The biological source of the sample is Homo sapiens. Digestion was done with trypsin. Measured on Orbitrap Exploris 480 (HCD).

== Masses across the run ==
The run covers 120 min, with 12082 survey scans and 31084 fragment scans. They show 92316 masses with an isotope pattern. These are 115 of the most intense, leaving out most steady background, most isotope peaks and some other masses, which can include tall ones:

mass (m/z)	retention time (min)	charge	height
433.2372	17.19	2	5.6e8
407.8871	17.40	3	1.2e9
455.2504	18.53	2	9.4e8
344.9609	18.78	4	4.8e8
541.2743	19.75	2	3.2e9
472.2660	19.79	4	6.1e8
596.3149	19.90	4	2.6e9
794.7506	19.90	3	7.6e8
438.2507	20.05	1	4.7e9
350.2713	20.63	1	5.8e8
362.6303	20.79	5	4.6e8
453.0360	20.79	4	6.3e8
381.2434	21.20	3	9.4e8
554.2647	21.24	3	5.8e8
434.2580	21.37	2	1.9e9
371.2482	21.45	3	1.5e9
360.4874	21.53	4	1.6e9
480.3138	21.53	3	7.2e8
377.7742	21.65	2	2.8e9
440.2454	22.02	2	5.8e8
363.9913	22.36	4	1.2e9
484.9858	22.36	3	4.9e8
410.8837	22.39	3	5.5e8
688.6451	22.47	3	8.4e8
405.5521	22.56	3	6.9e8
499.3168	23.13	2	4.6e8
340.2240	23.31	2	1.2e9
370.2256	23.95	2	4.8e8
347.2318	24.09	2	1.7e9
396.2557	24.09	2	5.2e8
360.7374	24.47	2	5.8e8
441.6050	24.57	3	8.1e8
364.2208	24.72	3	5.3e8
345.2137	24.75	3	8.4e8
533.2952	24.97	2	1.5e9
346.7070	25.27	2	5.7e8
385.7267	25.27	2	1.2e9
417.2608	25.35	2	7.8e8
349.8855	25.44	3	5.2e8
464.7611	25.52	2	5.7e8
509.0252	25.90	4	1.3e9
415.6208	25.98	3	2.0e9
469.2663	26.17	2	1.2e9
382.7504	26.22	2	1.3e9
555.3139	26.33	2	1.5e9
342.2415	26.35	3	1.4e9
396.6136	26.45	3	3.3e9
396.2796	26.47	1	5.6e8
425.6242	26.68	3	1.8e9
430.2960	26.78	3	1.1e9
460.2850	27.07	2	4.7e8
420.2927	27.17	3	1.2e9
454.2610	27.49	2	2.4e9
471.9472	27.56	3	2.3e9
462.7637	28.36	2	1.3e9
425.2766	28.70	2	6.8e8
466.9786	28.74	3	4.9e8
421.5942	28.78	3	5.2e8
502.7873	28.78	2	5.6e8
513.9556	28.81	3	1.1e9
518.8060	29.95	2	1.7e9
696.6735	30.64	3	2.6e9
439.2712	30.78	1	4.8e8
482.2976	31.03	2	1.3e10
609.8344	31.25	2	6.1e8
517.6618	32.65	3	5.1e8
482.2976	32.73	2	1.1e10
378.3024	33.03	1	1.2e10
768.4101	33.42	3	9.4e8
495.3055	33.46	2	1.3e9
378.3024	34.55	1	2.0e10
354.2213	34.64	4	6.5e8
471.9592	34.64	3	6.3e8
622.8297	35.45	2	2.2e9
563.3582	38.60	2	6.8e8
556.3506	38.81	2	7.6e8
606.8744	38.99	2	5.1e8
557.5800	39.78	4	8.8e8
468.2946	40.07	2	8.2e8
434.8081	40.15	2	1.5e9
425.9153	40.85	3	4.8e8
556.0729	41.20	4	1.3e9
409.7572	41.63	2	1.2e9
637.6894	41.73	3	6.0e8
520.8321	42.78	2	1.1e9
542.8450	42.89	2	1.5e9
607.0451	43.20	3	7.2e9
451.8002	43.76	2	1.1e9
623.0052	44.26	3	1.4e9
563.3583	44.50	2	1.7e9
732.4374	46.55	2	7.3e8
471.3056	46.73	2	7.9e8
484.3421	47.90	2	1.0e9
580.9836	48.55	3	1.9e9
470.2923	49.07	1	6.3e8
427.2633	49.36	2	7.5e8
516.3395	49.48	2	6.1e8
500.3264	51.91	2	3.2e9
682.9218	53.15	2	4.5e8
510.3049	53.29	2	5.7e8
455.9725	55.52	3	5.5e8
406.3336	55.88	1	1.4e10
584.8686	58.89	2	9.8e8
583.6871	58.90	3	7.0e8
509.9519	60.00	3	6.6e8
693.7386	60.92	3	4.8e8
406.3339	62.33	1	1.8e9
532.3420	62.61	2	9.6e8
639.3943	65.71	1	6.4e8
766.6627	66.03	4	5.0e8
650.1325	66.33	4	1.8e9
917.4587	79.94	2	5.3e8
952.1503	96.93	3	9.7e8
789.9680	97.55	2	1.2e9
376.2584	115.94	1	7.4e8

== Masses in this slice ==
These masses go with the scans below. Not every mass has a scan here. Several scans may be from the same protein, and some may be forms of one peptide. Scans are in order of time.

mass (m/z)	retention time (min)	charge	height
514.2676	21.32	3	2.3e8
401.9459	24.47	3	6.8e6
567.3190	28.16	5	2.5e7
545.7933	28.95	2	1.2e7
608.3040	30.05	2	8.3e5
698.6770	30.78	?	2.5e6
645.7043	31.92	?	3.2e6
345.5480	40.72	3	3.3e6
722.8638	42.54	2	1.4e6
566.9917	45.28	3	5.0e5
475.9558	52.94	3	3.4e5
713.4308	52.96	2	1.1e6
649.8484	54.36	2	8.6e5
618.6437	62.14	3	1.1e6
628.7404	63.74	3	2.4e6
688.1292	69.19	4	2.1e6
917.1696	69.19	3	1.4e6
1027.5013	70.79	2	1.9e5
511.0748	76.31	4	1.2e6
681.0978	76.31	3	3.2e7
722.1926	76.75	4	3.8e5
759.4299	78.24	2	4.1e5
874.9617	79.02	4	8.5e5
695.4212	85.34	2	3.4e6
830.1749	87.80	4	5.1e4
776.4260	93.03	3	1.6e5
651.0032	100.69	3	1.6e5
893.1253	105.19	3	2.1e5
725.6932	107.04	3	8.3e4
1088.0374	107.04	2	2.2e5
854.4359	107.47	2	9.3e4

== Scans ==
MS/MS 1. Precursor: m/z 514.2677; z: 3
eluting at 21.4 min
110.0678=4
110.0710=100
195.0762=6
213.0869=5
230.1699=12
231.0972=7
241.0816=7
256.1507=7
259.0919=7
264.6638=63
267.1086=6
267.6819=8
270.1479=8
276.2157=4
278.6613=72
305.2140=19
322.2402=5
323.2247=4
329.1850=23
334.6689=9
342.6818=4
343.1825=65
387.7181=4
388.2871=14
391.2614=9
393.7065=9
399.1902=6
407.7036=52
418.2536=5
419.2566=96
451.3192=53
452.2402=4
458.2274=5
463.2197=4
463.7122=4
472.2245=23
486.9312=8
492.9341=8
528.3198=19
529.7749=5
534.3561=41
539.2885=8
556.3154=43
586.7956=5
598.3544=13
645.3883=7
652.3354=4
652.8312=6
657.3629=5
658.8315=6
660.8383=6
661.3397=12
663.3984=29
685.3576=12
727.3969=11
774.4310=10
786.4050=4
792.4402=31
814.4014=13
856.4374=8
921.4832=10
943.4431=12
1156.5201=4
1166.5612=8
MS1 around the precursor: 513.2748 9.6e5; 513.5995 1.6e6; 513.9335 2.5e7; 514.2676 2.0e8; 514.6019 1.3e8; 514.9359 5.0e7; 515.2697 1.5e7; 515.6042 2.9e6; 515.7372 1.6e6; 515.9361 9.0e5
Interpretation: [+304.2071]-NHEEEM[+15.9949]K[+304.2071]
Reliability: almost certain, 99%
From: Keratin, type I cytoskeletal 10 (KRT10, P13645) (or a close relative), a common contaminant
Ion assignments: y1 = 451.3192, y2 = 598.3544, y3 = 727.3969, y4 = 856.4374, b1 = 419.2566, b2 = 556.3154, b2++ = 278.6613, b3 = 685.3576, b3++ = 343.1825, b4 = 814.4014, b4++ = 407.7036, b5 = 943.4431, b5++ = 472.2245, y2-CH4SO = 534.3561, y3-CH4SO = 663.3984, y4-CH4SO = 792.4402, y5-CH4SO = 921.4832, b2-NH3 = 539.2885, b2-NH3++ = 270.1479, b3-NH3++ = 334.6689, b4-NH3++ = 399.1902, b5-H2O++ = 463.2197, b5-NH3++ = 463.7122, a1 = 391.2614, a2 = 528.3198, a3 = 657.3629, a4 = 786.4050, parent-CH4SO+++ = 492.9341, internal EE-CO = 231.0972, internal EE-H2O = 241.0816, internal EE = 259.0919, internal HE = 267.1086, immonium H = 110.0710, tag ion = 305.2140

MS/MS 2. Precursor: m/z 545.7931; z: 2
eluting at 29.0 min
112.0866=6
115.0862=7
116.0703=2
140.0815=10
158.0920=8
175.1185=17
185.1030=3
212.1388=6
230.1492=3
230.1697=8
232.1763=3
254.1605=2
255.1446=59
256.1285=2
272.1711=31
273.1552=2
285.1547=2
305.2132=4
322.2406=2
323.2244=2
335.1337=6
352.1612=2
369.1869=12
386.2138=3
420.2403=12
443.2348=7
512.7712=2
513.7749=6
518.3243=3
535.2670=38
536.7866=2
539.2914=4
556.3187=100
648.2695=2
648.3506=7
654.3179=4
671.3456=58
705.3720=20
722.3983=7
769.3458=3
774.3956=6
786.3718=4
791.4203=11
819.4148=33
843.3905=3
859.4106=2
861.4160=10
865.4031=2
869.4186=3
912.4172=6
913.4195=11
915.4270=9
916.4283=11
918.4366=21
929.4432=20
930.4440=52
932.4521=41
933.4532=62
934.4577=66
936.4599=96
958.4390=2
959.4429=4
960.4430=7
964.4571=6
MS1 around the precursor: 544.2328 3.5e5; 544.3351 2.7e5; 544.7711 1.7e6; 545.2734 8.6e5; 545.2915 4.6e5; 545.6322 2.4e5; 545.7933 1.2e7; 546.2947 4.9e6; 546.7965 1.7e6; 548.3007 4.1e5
Interpretation: [+304.2071]-N[+0.9840]DLGNPR
Reliability: almost certain, 99%
From: All-trans-retinol dehydrogenase [NAD(+)] ADH1B (ADH1B, P00325) (or a close relative)
Ion assignments: y1 = 175.1185, y2 = 272.1711, y3 = 386.2138, y4 = 443.2348, y5 = 556.3187, y6 = 671.3456, b1 = 420.2403, b2 = 535.2670, b3 = 648.3506, b4 = 705.3720, b5 = 819.4148, y1-NH3 = 158.0920, y2-H2O = 254.1605, y2-NH3 = 255.1446, y3-NH3 = 369.1869, y5-NH3 = 539.2914, y6-NH3 = 654.3179, a5 = 791.4203, parent-H2O++ = 536.7866, internal LGN = 285.1547, immonium R-NH3 = 112.0866, tag ion = 305.2132

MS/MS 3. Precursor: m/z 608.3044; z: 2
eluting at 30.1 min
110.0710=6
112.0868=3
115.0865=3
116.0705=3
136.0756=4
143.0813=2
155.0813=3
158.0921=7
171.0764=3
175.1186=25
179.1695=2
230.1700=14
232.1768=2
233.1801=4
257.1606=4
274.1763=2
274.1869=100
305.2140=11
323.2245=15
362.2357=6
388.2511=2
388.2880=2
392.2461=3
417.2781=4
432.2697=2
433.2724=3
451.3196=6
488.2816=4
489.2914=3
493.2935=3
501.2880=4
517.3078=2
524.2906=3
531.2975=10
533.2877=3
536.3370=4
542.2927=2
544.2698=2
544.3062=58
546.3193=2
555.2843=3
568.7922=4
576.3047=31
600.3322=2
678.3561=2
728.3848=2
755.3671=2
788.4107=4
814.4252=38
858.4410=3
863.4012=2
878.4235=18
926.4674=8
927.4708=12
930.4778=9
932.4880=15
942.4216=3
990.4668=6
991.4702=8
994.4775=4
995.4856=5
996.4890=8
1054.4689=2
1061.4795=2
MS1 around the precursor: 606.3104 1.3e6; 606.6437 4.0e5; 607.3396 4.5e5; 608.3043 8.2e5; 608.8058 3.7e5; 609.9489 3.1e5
Interpretation: [+304.2071]-M[+15.9949]M[+15.9949]EVDVR
Reliability: highly likely, 95%
From: Sphingosine-1-phosphate lyase 1 (SGPL1, O95470)
Ion assignments: y1 = 175.1186, y2 = 274.1869, y4 = 488.2816, b5 = 942.4216, y1-NH3 = 158.0921, y2-NH3 = 257.1606, b5-CH4SO = 878.4235, parent-CH4SO++ = 576.3047, immonium R-NH3 = 112.0868, tag ion = 305.2140

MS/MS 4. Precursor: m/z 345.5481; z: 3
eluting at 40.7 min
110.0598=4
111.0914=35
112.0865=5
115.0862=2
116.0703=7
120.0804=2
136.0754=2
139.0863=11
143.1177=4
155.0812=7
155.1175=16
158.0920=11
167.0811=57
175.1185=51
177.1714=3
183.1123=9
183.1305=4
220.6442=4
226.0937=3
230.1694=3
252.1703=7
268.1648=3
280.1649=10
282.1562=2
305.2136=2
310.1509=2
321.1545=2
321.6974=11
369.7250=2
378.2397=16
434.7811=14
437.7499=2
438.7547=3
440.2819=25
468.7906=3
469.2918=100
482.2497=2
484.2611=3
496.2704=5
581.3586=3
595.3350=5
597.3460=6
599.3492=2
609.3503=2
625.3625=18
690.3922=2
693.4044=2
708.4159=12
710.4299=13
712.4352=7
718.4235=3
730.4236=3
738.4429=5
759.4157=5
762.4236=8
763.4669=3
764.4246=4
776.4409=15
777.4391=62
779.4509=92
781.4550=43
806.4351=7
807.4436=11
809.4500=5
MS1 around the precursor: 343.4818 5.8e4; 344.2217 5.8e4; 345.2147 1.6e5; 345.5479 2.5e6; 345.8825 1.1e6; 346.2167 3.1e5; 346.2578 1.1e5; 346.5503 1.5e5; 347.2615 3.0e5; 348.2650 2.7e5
Interpretation: unidentified

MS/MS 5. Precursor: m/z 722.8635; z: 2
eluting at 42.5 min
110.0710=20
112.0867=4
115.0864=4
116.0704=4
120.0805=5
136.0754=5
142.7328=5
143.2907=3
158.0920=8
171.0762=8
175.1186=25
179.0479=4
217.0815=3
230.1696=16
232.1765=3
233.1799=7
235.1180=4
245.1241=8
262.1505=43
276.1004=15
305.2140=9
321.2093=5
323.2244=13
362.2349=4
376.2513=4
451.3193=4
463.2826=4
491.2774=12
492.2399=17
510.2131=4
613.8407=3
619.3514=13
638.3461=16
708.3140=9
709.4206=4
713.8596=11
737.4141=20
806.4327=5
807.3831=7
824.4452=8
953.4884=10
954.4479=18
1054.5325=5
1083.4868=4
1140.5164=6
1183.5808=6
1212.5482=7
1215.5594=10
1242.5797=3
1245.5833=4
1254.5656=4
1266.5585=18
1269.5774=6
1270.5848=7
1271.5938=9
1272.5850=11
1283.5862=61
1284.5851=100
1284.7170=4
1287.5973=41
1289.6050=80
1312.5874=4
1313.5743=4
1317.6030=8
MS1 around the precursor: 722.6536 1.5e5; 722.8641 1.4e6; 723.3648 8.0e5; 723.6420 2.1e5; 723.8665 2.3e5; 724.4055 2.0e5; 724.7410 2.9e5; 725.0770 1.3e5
Interpretation: unknown

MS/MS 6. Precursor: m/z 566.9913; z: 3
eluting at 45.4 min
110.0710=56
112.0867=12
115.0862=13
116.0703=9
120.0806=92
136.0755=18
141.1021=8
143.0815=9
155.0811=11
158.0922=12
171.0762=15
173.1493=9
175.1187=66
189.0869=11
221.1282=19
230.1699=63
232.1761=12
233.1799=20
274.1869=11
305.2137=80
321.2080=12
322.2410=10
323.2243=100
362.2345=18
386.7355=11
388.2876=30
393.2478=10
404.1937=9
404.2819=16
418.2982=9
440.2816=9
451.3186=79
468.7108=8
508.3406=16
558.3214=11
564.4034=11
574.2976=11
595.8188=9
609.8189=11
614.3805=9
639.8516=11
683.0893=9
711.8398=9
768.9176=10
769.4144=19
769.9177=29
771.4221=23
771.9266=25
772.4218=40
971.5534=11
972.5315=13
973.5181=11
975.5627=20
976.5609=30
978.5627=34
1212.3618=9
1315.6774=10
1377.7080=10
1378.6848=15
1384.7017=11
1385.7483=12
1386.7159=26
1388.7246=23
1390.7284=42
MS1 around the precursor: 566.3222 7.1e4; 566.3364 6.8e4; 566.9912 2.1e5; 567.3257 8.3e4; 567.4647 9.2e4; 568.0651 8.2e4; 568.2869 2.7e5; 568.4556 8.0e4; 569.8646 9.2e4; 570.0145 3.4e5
Interpretation: unassigned

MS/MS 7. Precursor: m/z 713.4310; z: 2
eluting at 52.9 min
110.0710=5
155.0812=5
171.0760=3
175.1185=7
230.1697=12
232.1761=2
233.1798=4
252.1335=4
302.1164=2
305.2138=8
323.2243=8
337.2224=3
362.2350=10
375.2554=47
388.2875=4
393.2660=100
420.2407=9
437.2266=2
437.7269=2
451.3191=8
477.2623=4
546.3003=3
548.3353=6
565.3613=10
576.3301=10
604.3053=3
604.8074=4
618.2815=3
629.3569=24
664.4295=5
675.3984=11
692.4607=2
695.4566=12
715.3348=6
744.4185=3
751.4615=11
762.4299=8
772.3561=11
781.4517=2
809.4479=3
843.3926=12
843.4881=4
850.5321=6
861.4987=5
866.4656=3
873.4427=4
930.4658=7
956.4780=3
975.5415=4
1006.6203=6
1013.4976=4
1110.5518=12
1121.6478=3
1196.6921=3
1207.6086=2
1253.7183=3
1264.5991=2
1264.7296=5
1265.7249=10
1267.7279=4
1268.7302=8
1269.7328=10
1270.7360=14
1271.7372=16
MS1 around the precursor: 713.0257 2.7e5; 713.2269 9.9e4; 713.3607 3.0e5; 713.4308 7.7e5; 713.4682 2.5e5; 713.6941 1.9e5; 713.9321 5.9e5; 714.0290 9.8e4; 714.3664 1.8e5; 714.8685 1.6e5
Interpretation: [+304.2071]-DGVVSVNK[+304.2071]
Reliability: almost certain, 99%
From: Nidogen-2 (NID2, Q14112)
Ion assignments: y1 = 451.3191, y2 = 565.3613, y3 = 664.4295, y4 = 751.4615, y5 = 850.5321, y7 = 1006.6203, b1 = 420.2407, b2 = 477.2623, b3 = 576.3301, b4 = 675.3984, b5 = 762.4299, b6 = 861.4987, b7 = 975.5415, b5-H2O = 744.4185, b6-H2O = 843.4881, a3 = 548.3353, tag ion = 305.2138

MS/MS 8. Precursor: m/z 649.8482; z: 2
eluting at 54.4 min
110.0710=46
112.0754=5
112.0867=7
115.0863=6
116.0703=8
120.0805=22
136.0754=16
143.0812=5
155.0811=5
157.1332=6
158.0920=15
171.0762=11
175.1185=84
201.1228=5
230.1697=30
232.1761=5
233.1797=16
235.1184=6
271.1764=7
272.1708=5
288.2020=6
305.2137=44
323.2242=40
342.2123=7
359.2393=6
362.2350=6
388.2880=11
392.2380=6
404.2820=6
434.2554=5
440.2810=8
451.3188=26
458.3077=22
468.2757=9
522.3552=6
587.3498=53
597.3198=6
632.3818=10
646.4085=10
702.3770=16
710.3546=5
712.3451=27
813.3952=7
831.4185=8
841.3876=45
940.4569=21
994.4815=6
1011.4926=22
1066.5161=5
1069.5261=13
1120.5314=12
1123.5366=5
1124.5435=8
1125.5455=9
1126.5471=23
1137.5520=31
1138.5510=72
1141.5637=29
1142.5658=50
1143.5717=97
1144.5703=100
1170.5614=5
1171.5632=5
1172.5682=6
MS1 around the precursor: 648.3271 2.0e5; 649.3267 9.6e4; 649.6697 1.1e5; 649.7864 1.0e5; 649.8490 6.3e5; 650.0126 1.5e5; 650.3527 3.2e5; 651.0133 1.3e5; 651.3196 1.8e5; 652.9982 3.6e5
Interpretation: [+304.2071]-YEN[+0.9840]EVALR
Reliability: almost certain, 99%
From: Keratin, type I cytoskeletal 10 (KRT10, P13645) (or a close relative), a common contaminant
Ion assignments: y1 = 175.1185, y2 = 288.2020, y3 = 359.2393, y4 = 458.3077, y5 = 587.3498, y6 = 702.3770, y7 = 831.4185, b1 = 468.2757, b2 = 597.3198, b3 = 712.3451, b4 = 841.3876, b5 = 940.4569, b6 = 1011.4926, y1-NH3 = 158.0920, y2-NH3 = 271.1764, y3-NH3 = 342.2123, a1 = 440.2810, a4 = 813.3952, immonium R-NH3 = 112.0867, immonium Y = 136.0754, tag ion = 305.2137

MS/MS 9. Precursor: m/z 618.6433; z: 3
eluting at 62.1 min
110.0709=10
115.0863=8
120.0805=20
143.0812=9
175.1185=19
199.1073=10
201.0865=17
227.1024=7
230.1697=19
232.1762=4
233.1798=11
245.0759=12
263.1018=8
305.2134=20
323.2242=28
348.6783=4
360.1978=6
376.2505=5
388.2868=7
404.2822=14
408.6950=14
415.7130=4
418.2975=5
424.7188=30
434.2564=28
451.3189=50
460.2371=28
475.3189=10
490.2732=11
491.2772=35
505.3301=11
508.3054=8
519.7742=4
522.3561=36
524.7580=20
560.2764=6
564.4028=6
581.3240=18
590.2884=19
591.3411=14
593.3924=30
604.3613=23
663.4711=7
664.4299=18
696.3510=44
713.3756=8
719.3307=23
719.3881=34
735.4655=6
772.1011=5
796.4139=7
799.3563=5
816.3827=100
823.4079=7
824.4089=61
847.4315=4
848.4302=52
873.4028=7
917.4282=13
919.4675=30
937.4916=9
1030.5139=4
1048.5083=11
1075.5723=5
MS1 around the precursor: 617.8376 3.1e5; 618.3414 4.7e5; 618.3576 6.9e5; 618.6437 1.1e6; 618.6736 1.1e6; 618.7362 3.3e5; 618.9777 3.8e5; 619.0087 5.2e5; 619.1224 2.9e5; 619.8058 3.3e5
Interpretation: [+304.2071]-EFDQLTPEESQAR
Reliability: almost certain, 99%
From: Reticulocalbin-3 (RCN3, Q96D15)
Ion assignments: y1 = 175.1185, y5 = 590.2884, y6 = 719.3307, y7 = 816.3827, y7++ = 408.6950, y8 = 917.4282, y9 = 1030.5139, b1 = 434.2564, b2 = 581.3240, b3 = 696.3510, b4 = 824.4089, b5 = 937.4916, y7-NH3 = 799.3563, a4 = 796.4139, immonium F = 120.0805, tag ion = 305.2134

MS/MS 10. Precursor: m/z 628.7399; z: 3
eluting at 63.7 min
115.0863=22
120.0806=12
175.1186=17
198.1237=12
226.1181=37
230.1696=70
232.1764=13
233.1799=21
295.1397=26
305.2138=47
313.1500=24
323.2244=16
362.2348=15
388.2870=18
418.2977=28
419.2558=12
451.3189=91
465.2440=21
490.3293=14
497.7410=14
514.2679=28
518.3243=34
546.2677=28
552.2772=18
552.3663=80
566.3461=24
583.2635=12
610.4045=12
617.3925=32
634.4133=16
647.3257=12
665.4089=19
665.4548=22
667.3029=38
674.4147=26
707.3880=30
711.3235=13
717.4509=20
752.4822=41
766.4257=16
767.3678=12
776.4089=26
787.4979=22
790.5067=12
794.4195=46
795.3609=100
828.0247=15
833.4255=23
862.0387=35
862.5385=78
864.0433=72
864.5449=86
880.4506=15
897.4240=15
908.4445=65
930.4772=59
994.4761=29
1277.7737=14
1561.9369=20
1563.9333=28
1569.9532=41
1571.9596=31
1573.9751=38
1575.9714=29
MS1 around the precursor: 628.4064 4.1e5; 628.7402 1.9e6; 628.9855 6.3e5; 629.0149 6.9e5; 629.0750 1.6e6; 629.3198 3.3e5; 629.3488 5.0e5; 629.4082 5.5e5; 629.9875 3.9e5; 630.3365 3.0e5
Interpretation: [+304.2071]-GGVVGIK[+304.2071]VDK[+304.2071]
Reliability: almost certain, 99%
From: Fructose-bisphosphate aldolase A (ALDOA, P04075)
Ion assignments: y1 = 451.3189, y2 = 566.3461, y3 = 665.4089, y6++ = 634.4133, b1 = 362.2348, b2 = 419.2558, b3 = 518.3243, b4 = 617.3925, b5 = 674.4147, b6 = 787.4979, b7++ = 610.4045, b9++ = 717.4509, a3 = 490.3293, tag ion = 305.2138

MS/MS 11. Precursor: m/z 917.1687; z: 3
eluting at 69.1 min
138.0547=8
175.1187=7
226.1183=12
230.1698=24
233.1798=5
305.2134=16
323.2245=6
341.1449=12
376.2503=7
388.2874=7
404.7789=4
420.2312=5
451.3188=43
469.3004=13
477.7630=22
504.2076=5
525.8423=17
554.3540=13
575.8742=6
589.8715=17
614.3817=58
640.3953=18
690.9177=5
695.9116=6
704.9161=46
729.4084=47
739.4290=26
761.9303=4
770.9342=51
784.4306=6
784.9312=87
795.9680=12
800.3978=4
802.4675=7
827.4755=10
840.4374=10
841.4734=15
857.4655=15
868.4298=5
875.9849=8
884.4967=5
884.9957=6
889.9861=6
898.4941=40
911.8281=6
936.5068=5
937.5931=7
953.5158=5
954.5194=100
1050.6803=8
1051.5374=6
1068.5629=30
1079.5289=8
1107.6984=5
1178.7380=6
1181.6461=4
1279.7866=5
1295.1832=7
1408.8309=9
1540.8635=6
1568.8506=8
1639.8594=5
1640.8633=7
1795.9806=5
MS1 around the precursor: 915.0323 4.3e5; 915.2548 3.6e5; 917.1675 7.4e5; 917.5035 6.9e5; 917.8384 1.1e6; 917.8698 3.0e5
Interpretation: [+304.2071]-AK[+304.2071]ELGATEC[+57.0215]INPQDYK[+304.2071]
Reliability: almost certain, 99%
From: All-trans-retinol dehydrogenase [NAD(+)] ADH1B (ADH1B, P00325) (or a close relative)
Ion assignments: y1 = 451.3188, y2 = 614.3817, y3 = 729.4084, y4 = 857.4655, y5 = 954.5194, y5++ = 477.7630, y6 = 1068.5629, y7 = 1181.6461, b1 = 376.2503, b2++ = 404.7789, b3 = 937.5931, b3++ = 469.3004, b4 = 1050.6803, b4++ = 525.8423, b5 = 1107.6984, b5++ = 554.3540, b6 = 1178.7380, b6++ = 589.8715, b7 = 1279.7866, b7++ = 640.3953, b8 = 1408.8309, b8++ = 704.9161, b9 = 1568.8506, b9++ = 784.9312, b10++ = 841.4734, b11 = 1795.9806, b11++ = 898.4941, y4-NH3 = 840.4374, y4-H2O++ = 420.2312, y5-H2O = 936.5068, y6-NH3 = 1051.5374, b8-H2O++ = 695.9116, b11-NH3++ = 889.9861, a9 = 1540.8635, internal PQ = 226.1183, internal PQD = 341.1449, internal TEC[+57.0215]I = 504.2076, tag ion = 305.2134

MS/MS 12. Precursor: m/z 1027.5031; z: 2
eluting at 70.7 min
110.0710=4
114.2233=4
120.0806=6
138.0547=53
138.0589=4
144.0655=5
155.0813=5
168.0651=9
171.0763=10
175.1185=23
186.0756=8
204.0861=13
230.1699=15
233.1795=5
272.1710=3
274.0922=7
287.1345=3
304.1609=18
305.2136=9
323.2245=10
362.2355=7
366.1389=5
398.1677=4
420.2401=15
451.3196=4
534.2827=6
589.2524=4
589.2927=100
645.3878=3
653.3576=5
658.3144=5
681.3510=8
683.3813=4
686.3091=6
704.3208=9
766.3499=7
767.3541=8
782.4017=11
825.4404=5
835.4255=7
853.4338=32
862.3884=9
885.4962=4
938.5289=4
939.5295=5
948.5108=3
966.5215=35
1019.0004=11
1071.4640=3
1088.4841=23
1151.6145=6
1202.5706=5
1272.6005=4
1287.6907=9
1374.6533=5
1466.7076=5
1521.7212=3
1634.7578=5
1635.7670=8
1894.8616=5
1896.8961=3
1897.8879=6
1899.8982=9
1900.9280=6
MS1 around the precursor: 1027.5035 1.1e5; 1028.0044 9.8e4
Interpretation: [+304.2071]-DNFTAIPEGTN[+0.9840]GVEER
Reliability: almost certain, 99%
From: Dihydropyrimidinase-related protein 3 (DPYSL3, Q14195)
Ion assignments: y1 = 175.1185, y2 = 304.1609, y5 = 589.2927, y6 = 704.3208, y8 = 862.3884, y10 = 1088.4841, y12 = 1272.6005, y15 = 1634.7578, b1 = 420.2401, b2 = 534.2827, b3 = 681.3510, b4 = 782.4017, b5 = 853.4338, b6 = 966.5215, y2-NH3 = 287.1345, y6-H2O = 686.3091, y10-NH3 = 1071.4640, b5-H2O = 835.4255, b6-H2O = 948.5108, a3 = 653.3576, a5 = 825.4404, a6 = 938.5289, immonium F = 120.0806, tag ion = 305.2136, y15 iso1 = 1635.7670

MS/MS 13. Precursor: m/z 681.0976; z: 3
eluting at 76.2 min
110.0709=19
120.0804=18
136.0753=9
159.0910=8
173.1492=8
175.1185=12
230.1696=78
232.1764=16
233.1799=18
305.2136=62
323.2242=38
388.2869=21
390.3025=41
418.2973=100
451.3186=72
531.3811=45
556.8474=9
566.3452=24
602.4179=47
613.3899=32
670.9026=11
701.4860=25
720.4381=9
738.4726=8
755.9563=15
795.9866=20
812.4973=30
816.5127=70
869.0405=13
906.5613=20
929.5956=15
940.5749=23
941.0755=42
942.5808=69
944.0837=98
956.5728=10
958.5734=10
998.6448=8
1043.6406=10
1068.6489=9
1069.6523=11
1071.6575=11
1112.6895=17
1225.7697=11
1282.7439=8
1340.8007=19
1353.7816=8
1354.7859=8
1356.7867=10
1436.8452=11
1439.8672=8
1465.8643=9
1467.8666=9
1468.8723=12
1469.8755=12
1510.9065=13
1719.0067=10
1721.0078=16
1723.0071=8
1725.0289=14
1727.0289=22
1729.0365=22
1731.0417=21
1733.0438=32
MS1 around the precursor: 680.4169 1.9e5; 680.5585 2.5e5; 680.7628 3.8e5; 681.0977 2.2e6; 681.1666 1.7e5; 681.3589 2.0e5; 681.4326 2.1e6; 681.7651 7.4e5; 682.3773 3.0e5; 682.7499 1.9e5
Interpretation: [+304.2071]-IIAVDINK[+304.2071]DK[+304.2071]
Reliability: almost certain, 99%
From: All-trans-retinol dehydrogenase [NAD(+)] ADH1B (ADH1B, P00325) (or a close relative)
Ion assignments: y1 = 451.3186, y2 = 566.3452, y3 = 998.6448, y4 = 1112.6895, y4++ = 556.8474, y5 = 1225.7697, y5++ = 613.3899, y6 = 1340.8007, y6++ = 670.9026, y7 = 1439.8672, y7++ = 720.4381, y8 = 1510.9065, y8++ = 755.9563, y9++ = 812.4973, b1 = 418.2973, b2 = 531.3811, b3 = 602.4179, b4 = 701.4860, b5 = 816.5127, b6 = 929.5956, b7 = 1043.6406, b8++ = 738.4726, b9++ = 795.9866, a1 = 390.3025, tag ion = 305.2136

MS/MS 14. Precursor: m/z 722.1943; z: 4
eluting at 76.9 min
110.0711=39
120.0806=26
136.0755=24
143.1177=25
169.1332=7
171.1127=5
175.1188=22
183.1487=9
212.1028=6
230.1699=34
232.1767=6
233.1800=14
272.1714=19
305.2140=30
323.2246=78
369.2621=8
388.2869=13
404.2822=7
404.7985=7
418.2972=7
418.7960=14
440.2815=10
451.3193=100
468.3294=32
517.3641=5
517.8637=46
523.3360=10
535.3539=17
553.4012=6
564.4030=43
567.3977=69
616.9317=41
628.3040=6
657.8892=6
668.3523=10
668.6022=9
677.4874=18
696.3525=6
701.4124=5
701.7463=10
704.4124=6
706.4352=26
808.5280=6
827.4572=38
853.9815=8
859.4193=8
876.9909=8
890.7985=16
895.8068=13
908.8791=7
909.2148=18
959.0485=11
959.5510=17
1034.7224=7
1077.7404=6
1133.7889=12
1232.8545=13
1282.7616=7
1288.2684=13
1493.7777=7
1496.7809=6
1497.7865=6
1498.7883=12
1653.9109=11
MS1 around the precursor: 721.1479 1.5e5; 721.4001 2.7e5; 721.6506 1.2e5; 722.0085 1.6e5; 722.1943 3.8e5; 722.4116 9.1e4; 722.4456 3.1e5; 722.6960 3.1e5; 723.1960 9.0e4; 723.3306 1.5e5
Interpretation: [+304.2071]-K[+304.2071]VVVVVPNEEDWK[+304.2071]K[+304.2071]
Reliability: almost certain, 99%
From: Heterogeneous nuclear ribonucleoprotein U-like protein 2 (HNRNPUL2, Q1KMD3)
Ion assignments: y1 = 451.3193, y3++ = 535.3539, y8 = 1653.9109, y8++ = 827.4572, y9++ = 876.9909, b1++ = 369.2621, b2++ = 418.7960, b3++ = 468.3294, b4 = 1034.7224, b4++ = 517.8637, b5 = 1133.7889, b5++ = 567.3977, b6 = 1232.8545, b6++ = 616.9317, tag ion = 305.2140

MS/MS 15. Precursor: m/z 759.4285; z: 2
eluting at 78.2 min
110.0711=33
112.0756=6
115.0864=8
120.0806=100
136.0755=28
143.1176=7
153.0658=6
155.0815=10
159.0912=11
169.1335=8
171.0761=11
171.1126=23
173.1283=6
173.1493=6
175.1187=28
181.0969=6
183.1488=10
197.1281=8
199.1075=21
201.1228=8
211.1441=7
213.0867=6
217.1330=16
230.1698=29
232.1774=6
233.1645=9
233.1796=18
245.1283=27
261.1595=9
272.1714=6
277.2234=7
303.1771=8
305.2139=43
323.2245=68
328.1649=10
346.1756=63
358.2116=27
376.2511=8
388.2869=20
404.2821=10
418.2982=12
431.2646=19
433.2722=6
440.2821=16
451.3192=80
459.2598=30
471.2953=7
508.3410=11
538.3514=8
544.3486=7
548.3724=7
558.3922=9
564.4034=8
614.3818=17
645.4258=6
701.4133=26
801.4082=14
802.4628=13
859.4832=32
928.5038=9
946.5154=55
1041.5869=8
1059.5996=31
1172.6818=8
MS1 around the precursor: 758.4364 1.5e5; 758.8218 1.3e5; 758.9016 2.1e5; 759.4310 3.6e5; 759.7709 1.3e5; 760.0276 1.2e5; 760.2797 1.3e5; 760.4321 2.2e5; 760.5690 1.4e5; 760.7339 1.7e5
Interpretation: TPFLLSGTSYK[+304.2071]
Reliability: almost certain, 99%
From: Trifunctional enzyme subunit beta, mitochondrial (HADHB, P55084)
Ion assignments: y1 = 451.3192, y2 = 614.3818, y3 = 701.4133, y4 = 802.4628, y5 = 859.4832, y6 = 946.5154, y7 = 1059.5996, y8 = 1172.6818, b2 = 199.1075, b3 = 346.1756, b4 = 459.2598, y6-H2O = 928.5038, y7-H2O = 1041.5869, b2-H2O = 181.0969, b3-H2O = 328.1649, a2 = 171.1126, a4 = 431.2646, internal LS-CO = 173.1283, internal LS = 201.1228, internal PF-CO = 217.1330, internal FL-CO = 233.1645, internal PF = 245.1283, internal FL = 261.1595, internal PFL = 358.2116, internal PFLL = 471.2953, immonium F = 120.0806, immonium Y = 136.0755, tag ion = 305.2139

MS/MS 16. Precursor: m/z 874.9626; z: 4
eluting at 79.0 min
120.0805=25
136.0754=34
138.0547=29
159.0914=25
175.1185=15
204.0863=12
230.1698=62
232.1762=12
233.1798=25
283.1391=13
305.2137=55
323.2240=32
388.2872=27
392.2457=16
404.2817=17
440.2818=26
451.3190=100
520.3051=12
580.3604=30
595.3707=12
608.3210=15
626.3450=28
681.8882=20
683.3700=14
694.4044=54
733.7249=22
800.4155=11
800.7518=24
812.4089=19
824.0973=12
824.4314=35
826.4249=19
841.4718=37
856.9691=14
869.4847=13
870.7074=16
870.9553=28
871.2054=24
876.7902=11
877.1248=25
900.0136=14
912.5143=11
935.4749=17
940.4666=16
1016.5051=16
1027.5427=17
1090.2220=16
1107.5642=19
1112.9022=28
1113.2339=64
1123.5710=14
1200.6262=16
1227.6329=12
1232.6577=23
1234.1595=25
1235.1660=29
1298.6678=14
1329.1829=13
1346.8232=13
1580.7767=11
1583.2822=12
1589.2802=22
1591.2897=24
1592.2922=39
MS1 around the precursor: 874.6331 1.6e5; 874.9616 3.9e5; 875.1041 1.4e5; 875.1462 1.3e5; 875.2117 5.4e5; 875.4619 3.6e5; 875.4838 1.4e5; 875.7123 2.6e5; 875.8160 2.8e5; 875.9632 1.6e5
Interpretation: [+304.2071]-SQYEQLAEQNRK[+304.2071]DAEAWFNEK[+304.2071]
Reliability: almost certain, 99%
From: Keratin, type I cytoskeletal 10 (KRT10, P13645) (or a close relative), a common contaminant
Ion assignments: y1 = 451.3190, y2 = 580.3604, y3 = 694.4044, y4 = 841.4718, y5 = 1027.5427, y7 = 1227.6329, y8 = 1298.6678, b1 = 392.2457, b2 = 520.3051, b3 = 683.3700, b4 = 812.4089, b5 = 940.4666, b11++ = 826.4249, b13+++ = 733.7249, b15+++ = 800.4155, b16+++ = 824.0973, b7-NH3 = 1107.5642, parent-NH3++++ = 870.7074, immonium F = 120.0805, immonium Y = 136.0754, immonium W = 159.0914, tag ion = 305.2137, b15+++ iso1 = 800.7518, parent-NH3++++ iso1 = 870.9553, parent-NH3++++ iso2 = 871.2054

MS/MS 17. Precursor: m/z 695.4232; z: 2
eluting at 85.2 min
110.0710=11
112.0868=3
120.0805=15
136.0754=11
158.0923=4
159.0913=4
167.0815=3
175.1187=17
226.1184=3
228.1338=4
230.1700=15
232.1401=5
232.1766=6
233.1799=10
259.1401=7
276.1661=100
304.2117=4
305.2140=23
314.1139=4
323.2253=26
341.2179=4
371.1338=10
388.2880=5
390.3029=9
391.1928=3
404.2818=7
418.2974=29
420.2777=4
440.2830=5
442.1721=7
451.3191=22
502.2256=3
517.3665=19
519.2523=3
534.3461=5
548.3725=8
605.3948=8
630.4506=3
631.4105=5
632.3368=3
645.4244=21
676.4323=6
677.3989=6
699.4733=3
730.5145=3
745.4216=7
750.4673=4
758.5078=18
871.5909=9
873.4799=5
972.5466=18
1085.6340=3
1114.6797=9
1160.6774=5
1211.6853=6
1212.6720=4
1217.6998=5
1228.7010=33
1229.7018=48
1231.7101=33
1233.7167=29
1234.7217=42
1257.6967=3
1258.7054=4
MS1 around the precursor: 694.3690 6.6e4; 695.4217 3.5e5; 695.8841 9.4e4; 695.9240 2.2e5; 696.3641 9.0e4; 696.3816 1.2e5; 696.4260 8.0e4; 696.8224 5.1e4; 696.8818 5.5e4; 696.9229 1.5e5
Interpretation: [+304.2071]-IVQLIQDTR
Reliability: almost certain, 99%
From: Carboxypeptidase N catalytic chain (CPN1, P15169)
Ion assignments: y1 = 175.1187, y2 = 276.1661, y3 = 391.1928, y4 = 519.2523, y5 = 632.3368, y6 = 745.4216, y7 = 873.4799, y8 = 972.5466, b1 = 418.2974, b2 = 517.3665, b3 = 645.4244, b4 = 758.5078, b5 = 871.5909, b7 = 1114.6797, y1-NH3 = 158.0923, y2-NH3 = 259.1401, y4-NH3 = 502.2256, a1 = 390.3029, a4 = 730.5145, internal VQL = 341.2179, immonium R-NH3 = 112.0868, tag ion = 305.2140

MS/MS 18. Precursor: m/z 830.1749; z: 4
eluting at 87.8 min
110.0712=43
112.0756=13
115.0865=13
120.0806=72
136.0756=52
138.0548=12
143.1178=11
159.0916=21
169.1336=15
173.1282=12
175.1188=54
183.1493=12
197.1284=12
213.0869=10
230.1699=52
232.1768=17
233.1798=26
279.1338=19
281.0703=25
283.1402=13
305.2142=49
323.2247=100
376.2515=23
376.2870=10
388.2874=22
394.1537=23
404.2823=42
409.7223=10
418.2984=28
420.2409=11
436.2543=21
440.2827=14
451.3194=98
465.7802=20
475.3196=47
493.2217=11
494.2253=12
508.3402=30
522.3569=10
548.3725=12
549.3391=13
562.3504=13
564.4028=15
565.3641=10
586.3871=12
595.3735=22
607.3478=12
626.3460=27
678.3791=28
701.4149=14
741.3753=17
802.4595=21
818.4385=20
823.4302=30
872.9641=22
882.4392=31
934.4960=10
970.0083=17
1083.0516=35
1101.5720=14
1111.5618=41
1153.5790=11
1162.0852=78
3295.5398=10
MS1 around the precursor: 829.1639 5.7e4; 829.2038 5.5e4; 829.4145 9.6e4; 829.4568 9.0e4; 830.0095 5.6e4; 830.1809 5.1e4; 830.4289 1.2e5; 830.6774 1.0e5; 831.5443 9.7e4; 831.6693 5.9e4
Interpretation: [+304.2071]-MLEM[+15.9949]GITGPEGHVLSRPEELEAEAVFR
Reliability: highly likely, 90%
From: Dihydropyrimidinase-related protein 3 (DPYSL3, Q14195)
Ion assignments: y1 = 175.1188, y8 = 934.4960, y14++ = 823.4302, y15++ = 872.9641, y17++ = 970.0083, y19++ = 1083.0516, y20++ = 1111.5618, y20+++ = 741.3753, y21++ = 1162.0852, b1 = 436.2543, b2 = 549.3391, b3 = 678.3791, b5 = 882.4392, b5-CH4SO = 818.4385, immonium H = 110.0712, immonium F = 120.0806, tag ion = 305.2142

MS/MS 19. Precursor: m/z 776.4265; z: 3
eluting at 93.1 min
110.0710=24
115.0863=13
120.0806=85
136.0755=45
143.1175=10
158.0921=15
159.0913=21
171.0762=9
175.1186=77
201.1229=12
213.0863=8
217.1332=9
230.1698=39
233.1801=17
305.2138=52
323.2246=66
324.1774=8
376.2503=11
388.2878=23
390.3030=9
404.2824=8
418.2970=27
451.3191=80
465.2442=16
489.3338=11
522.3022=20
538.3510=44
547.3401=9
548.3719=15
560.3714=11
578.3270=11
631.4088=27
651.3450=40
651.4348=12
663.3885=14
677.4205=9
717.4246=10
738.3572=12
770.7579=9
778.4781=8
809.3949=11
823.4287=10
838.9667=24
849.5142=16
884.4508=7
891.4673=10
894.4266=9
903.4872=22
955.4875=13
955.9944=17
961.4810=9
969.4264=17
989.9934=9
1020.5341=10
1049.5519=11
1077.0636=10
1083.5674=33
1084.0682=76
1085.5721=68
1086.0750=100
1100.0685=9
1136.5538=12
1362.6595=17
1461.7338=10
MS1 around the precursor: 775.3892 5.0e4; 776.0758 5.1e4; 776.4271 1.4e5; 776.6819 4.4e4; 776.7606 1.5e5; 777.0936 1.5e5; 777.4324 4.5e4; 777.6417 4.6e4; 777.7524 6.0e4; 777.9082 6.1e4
Interpretation: [+304.2071]-LAAAFAVSRLEQDEYALR
Reliability: almost certain, 99%
From: Trifunctional enzyme subunit beta, mitochondrial (HADHB, P55084)
Ion assignments: y1 = 175.1186, y4 = 522.3022, y5 = 651.3450, y7 = 894.4266, y9 = 1136.5538, y15++ = 884.4508, y17++ = 955.4875, b1 = 418.2970, b2 = 489.3338, b3 = 560.3714, b4 = 631.4088, b5 = 778.4781, b6 = 849.5142, b11++ = 717.4246, b13++ = 838.9667, b14++ = 903.4872, b16++ = 1020.5341, y1-NH3 = 158.0921, y11-NH3 = 1362.6595, y12-NH3 = 1461.7338, a1 = 390.3030, immonium F = 120.0806, immonium Y = 136.0755, tag ion = 305.2138, y17++ iso1 = 955.9944

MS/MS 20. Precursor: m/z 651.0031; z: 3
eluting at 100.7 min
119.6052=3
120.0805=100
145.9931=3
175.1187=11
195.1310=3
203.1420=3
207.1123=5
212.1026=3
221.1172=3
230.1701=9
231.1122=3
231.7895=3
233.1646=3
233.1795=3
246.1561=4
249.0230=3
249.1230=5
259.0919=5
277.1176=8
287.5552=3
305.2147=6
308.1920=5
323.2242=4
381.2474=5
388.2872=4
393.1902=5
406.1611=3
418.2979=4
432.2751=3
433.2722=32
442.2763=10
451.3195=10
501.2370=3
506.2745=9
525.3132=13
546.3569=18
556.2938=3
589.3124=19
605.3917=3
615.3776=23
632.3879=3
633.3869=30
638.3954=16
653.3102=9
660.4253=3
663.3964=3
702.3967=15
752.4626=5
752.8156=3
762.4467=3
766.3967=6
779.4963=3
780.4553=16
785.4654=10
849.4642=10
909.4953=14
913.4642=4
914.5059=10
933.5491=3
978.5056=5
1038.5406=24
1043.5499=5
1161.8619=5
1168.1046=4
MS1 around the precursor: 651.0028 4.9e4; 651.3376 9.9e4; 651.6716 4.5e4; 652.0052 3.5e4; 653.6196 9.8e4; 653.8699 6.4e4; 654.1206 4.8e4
Interpretation: [+304.2071]-QLSFEEFIM[+15.9949]LM[+15.9949]AR
Reliability: almost certain, 99%
From: Protein S100-A9 (S100A9, P06702)
Ion assignments: y1 = 175.1187, y2 = 246.1561, y3 = 393.1902, y4 = 506.2745, y5 = 653.3102, y6 = 766.3967, y7 = 913.4642, b1 = 433.2722, b2 = 546.3569, b3 = 633.3869, b4 = 780.4553, b5 = 909.4953, b6 = 1038.5406, y4-CH4SO = 442.2763, y5-CH4SO = 589.3124, y6-CH4SO = 702.3967, y7-CH4SO = 849.4642, y8-CH4SO = 978.5056, b3-H2O = 615.3776, b4-H2O = 762.4467, a3 = 605.3917, a4 = 752.4626, internal FE-CO = 249.1230, internal EE = 259.0919, internal FE = 277.1176, internal FEE = 406.1611, immonium F = 120.0805, tag ion = 305.2147

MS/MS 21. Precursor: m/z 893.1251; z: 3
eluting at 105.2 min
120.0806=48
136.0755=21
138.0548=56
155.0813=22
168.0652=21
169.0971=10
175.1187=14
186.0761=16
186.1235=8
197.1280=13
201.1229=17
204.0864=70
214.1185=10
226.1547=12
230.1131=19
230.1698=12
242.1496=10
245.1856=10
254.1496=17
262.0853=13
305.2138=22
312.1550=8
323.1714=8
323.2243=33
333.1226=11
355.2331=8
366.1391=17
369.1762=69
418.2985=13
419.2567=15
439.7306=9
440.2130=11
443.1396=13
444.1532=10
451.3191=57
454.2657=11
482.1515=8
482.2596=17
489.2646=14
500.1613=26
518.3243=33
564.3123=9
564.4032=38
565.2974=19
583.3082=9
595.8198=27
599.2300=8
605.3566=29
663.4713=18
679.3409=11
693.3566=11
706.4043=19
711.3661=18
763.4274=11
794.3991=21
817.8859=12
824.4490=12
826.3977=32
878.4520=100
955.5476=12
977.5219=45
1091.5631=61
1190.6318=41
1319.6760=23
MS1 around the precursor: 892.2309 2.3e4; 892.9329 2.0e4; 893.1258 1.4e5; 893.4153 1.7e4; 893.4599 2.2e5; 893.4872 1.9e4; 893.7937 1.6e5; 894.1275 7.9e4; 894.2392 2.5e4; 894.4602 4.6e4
Interpretation: [+304.2071]-NVSTGDVNVEM[+15.9949]NAAPGVDLTQLL
Reliability: highly likely, 95%
From: Keratin, type I cytoskeletal 10 (KRT10, P13645) (or a close relative), a common contaminant
Ion assignments: y2 = 245.1856, y9 = 955.5476, b1 = 419.2567, b2 = 518.3243, b3 = 605.3566, b4 = 706.4043, b5 = 763.4274, b6 = 878.4520, b7 = 977.5219, b8 = 1091.5631, b9 = 1190.6318, b10 = 1319.6760, y3-H2O = 355.2331, internal PGV = 254.1496, internal M[+15.9949]NA = 333.1226, internal PGVD = 369.1762, internal PGVDL = 482.2596, internal PGVDLT = 583.3082, tag ion = 305.2138

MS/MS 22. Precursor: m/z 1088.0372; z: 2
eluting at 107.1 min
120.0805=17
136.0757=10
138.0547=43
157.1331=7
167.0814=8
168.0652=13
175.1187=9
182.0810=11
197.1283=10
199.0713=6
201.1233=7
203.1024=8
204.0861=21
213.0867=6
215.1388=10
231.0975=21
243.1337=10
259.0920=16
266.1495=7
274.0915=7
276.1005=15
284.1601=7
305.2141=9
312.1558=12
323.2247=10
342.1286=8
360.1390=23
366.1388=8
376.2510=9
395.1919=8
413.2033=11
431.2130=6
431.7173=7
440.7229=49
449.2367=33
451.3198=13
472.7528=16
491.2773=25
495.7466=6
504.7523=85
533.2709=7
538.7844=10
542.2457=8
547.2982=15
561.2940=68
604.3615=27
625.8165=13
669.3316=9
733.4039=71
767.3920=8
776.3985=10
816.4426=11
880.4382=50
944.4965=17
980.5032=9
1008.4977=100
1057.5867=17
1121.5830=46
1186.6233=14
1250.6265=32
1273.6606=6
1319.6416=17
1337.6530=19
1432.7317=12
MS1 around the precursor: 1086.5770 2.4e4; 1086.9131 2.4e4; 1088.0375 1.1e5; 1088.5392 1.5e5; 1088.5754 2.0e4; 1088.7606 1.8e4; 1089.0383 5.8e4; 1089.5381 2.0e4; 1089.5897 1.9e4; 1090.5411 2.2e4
Interpretation: [+304.2071]-ADLEM[+15.9949]QIESLTEELAY
Reliability: almost certain, 99%
From: Keratin, type I cytoskeletal 10 (KRT10, P13645) (or a close relative), a common contaminant
Ion assignments: y1 = 182.0810, b1 = 376.2510, b2 = 491.2773, b3 = 604.3615, b4 = 733.4039, b5 = 880.4382, b6 = 1008.4977, b7 = 1121.5830, b8 = 1250.6265, b9 = 1337.6530, b5-CH4SO = 816.4426, b6-CH4SO = 944.4965, b7-CH4SO = 1057.5867, b8-CH4SO = 1186.6233, b9-CH4SO = 1273.6606, b9-H2O = 1319.6416, b10-H2O = 1432.7317, a6 = 980.5032, internal TEE-H2O = 342.1286, internal TEE = 360.1390, internal ESLT = 431.2130, immonium Y = 136.0757, tag ion = 305.2141

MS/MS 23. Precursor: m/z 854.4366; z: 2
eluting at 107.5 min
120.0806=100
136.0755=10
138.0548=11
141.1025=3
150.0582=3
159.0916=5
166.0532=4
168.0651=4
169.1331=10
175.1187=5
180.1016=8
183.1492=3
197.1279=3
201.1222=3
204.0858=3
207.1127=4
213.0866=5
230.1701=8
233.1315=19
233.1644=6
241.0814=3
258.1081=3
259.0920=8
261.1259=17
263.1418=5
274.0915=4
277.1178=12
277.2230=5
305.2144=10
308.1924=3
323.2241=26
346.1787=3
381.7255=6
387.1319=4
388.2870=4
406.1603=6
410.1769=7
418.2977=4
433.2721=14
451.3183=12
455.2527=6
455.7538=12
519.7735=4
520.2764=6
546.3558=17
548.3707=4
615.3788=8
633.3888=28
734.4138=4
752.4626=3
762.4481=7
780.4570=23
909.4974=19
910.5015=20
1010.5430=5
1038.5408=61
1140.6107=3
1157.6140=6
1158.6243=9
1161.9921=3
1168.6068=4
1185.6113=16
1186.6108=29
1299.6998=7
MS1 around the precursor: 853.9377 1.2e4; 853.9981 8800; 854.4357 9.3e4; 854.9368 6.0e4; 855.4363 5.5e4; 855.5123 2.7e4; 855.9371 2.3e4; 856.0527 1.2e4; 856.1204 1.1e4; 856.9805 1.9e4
Against scan 20, this peptide measures about 243.13 Da lighter. Shared peaks include that scan's b1, b2, b3, b4, b5 and b6. Shifted by that mass: that scan's y3 to 150.0582 (y1 here), y4 to 263.1418 (y2 here), y5 to 410.1769 (y3 here).
Interpretation: [+304.2071]-QLSFEEFIM[+15.9949]LM
Reliability: almost certain, 98%
From: Protein S100-A9 (S100A9, P06702)
Ion assignments: y1 = 150.0582, y2 = 263.1418, y3 = 410.1769, b1 = 433.2721, b2 = 546.3558, b3 = 633.3888, b4 = 780.4570, b5 = 909.4974, b6 = 1038.5408, b7 = 1185.6113, y3-CH4SO = 346.1787, b3-H2O = 615.3788, b4-H2O = 762.4481, a4 = 752.4626, a6 = 1010.5430, a7 = 1157.6140, internal LS = 201.1222, internal IM[+15.9949]-CO = 233.1315, internal EE-H2O = 241.0814, internal EE = 259.0920, internal IM[+15.9949] = 261.1259, internal FE = 277.1178, internal FEE = 406.1603, immonium F = 120.0806, tag ion = 305.2144, b5 iso1 = 910.5015

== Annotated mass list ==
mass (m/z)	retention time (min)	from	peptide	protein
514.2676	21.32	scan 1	[+304.2071]-NHEEEM[+15.9949]K[+304.2071]	KRT10 (or a close relative), a contaminant
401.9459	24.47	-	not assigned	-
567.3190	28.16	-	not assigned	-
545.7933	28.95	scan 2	[+304.2071]-N[+0.9840]DLGNPR	ADH1B (or a close relative)
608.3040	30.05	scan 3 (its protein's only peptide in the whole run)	[+304.2071]-M[+15.9949]M[+15.9949]EVDVR	SGPL1 (rests on one peptide)
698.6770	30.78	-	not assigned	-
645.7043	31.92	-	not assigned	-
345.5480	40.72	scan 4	not assigned	-
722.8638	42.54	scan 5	not assigned	-
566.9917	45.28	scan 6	not assigned	-
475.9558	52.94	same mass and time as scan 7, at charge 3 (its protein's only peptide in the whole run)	[+304.2071]-DGVVSVNK[+304.2071]	NID2 (rests on one peptide)
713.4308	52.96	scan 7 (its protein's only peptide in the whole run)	[+304.2071]-DGVVSVNK[+304.2071]	NID2 (rests on one peptide)
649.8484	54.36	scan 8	[+304.2071]-YEN[+0.9840]EVALR	KRT10 (or a close relative), a contaminant
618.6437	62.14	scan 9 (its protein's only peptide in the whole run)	[+304.2071]-EFDQLTPEESQAR	RCN3 (rests on one peptide)
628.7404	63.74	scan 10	[+304.2071]-GGVVGIK[+304.2071]VDK[+304.2071]	ALDOA
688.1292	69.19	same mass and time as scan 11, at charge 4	[+304.2071]-AK[+304.2071]ELGATEC[+57.0215]INPQDYK[+304.2071]	ADH1B (or a close relative)
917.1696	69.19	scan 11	[+304.2071]-AK[+304.2071]ELGATEC[+57.0215]INPQDYK[+304.2071]	ADH1B (or a close relative)
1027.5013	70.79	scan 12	[+304.2071]-DNFTAIPEGTN[+0.9840]GVEER	DPYSL3
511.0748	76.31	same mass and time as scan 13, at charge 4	[+304.2071]-IIAVDINK[+304.2071]DK[+304.2071]	ADH1B (or a close relative)
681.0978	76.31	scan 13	[+304.2071]-IIAVDINK[+304.2071]DK[+304.2071]	ADH1B (or a close relative)
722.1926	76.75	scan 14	[+304.2071]-K[+304.2071]VVVVVPNEEDWK[+304.2071]K[+304.2071]	HNRNPUL2
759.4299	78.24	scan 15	TPFLLSGTSYK[+304.2071]	HADHB
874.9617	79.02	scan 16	[+304.2071]-SQYEQLAEQNRK[+304.2071]DAEAWFNEK[+304.2071]	KRT10 (or a close relative), a contaminant
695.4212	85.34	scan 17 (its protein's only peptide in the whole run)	[+304.2071]-IVQLIQDTR	CPN1 (rests on one peptide)
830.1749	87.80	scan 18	[+304.2071]-MLEM[+15.9949]GITGPEGHVLSRPEELEAEAVFR	DPYSL3
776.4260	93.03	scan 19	[+304.2071]-LAAAFAVSRLEQDEYALR	HADHB
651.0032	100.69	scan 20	[+304.2071]-QLSFEEFIM[+15.9949]LM[+15.9949]AR	S100A9
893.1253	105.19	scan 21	[+304.2071]-NVSTGDVNVEM[+15.9949]NAAPGVDLTQLL	KRT10 (or a close relative), a contaminant
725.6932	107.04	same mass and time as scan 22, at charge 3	[+304.2071]-ADLEM[+15.9949]QIESLTEELAY	KRT10 (or a close relative), a contaminant
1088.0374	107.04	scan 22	[+304.2071]-ADLEM[+15.9949]QIESLTEELAY	KRT10 (or a close relative), a contaminant
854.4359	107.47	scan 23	[+304.2071]-QLSFEEFIM[+15.9949]LM	S100A9

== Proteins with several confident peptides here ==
- Scans 1, 8, 16, 21 and 22: 5 peptides of Keratin, type I cytoskeletal 10 (KRT10, P13645), a common contaminant. These scans cover residues 238-245, 267-282, 286-292, 296-318 and 323-343 of its 584 residues. 1 of the peptides could also come from a close relative.
- Scans 2, 11 and 13: 3 peptides of All-trans-retinol dehydrogenase [NAD(+)] ADH1B (ADH1B, P00325). These scans cover residues 115-121, 220-229 and 233-248 of its 375 residues. Each could also come from a close relative.
- Scans 12 and 18: 2 peptides of Dihydropyrimidinase-related protein 3 (DPYSL3, Q14195). These scans cover residues 212-238 and 346-361 of its 570 residues.
- Scans 15 and 19: 2 peptides of Trifunctional enzyme subunit beta, mitochondrial (HADHB, P55084). These scans cover residues 62-72 and 230-247 of its 474 residues.
- Scans 20 and 23: 2 peptides of Protein S100-A9 (S100A9, P06702). These scans cover residues 73-85 of its 114 residues.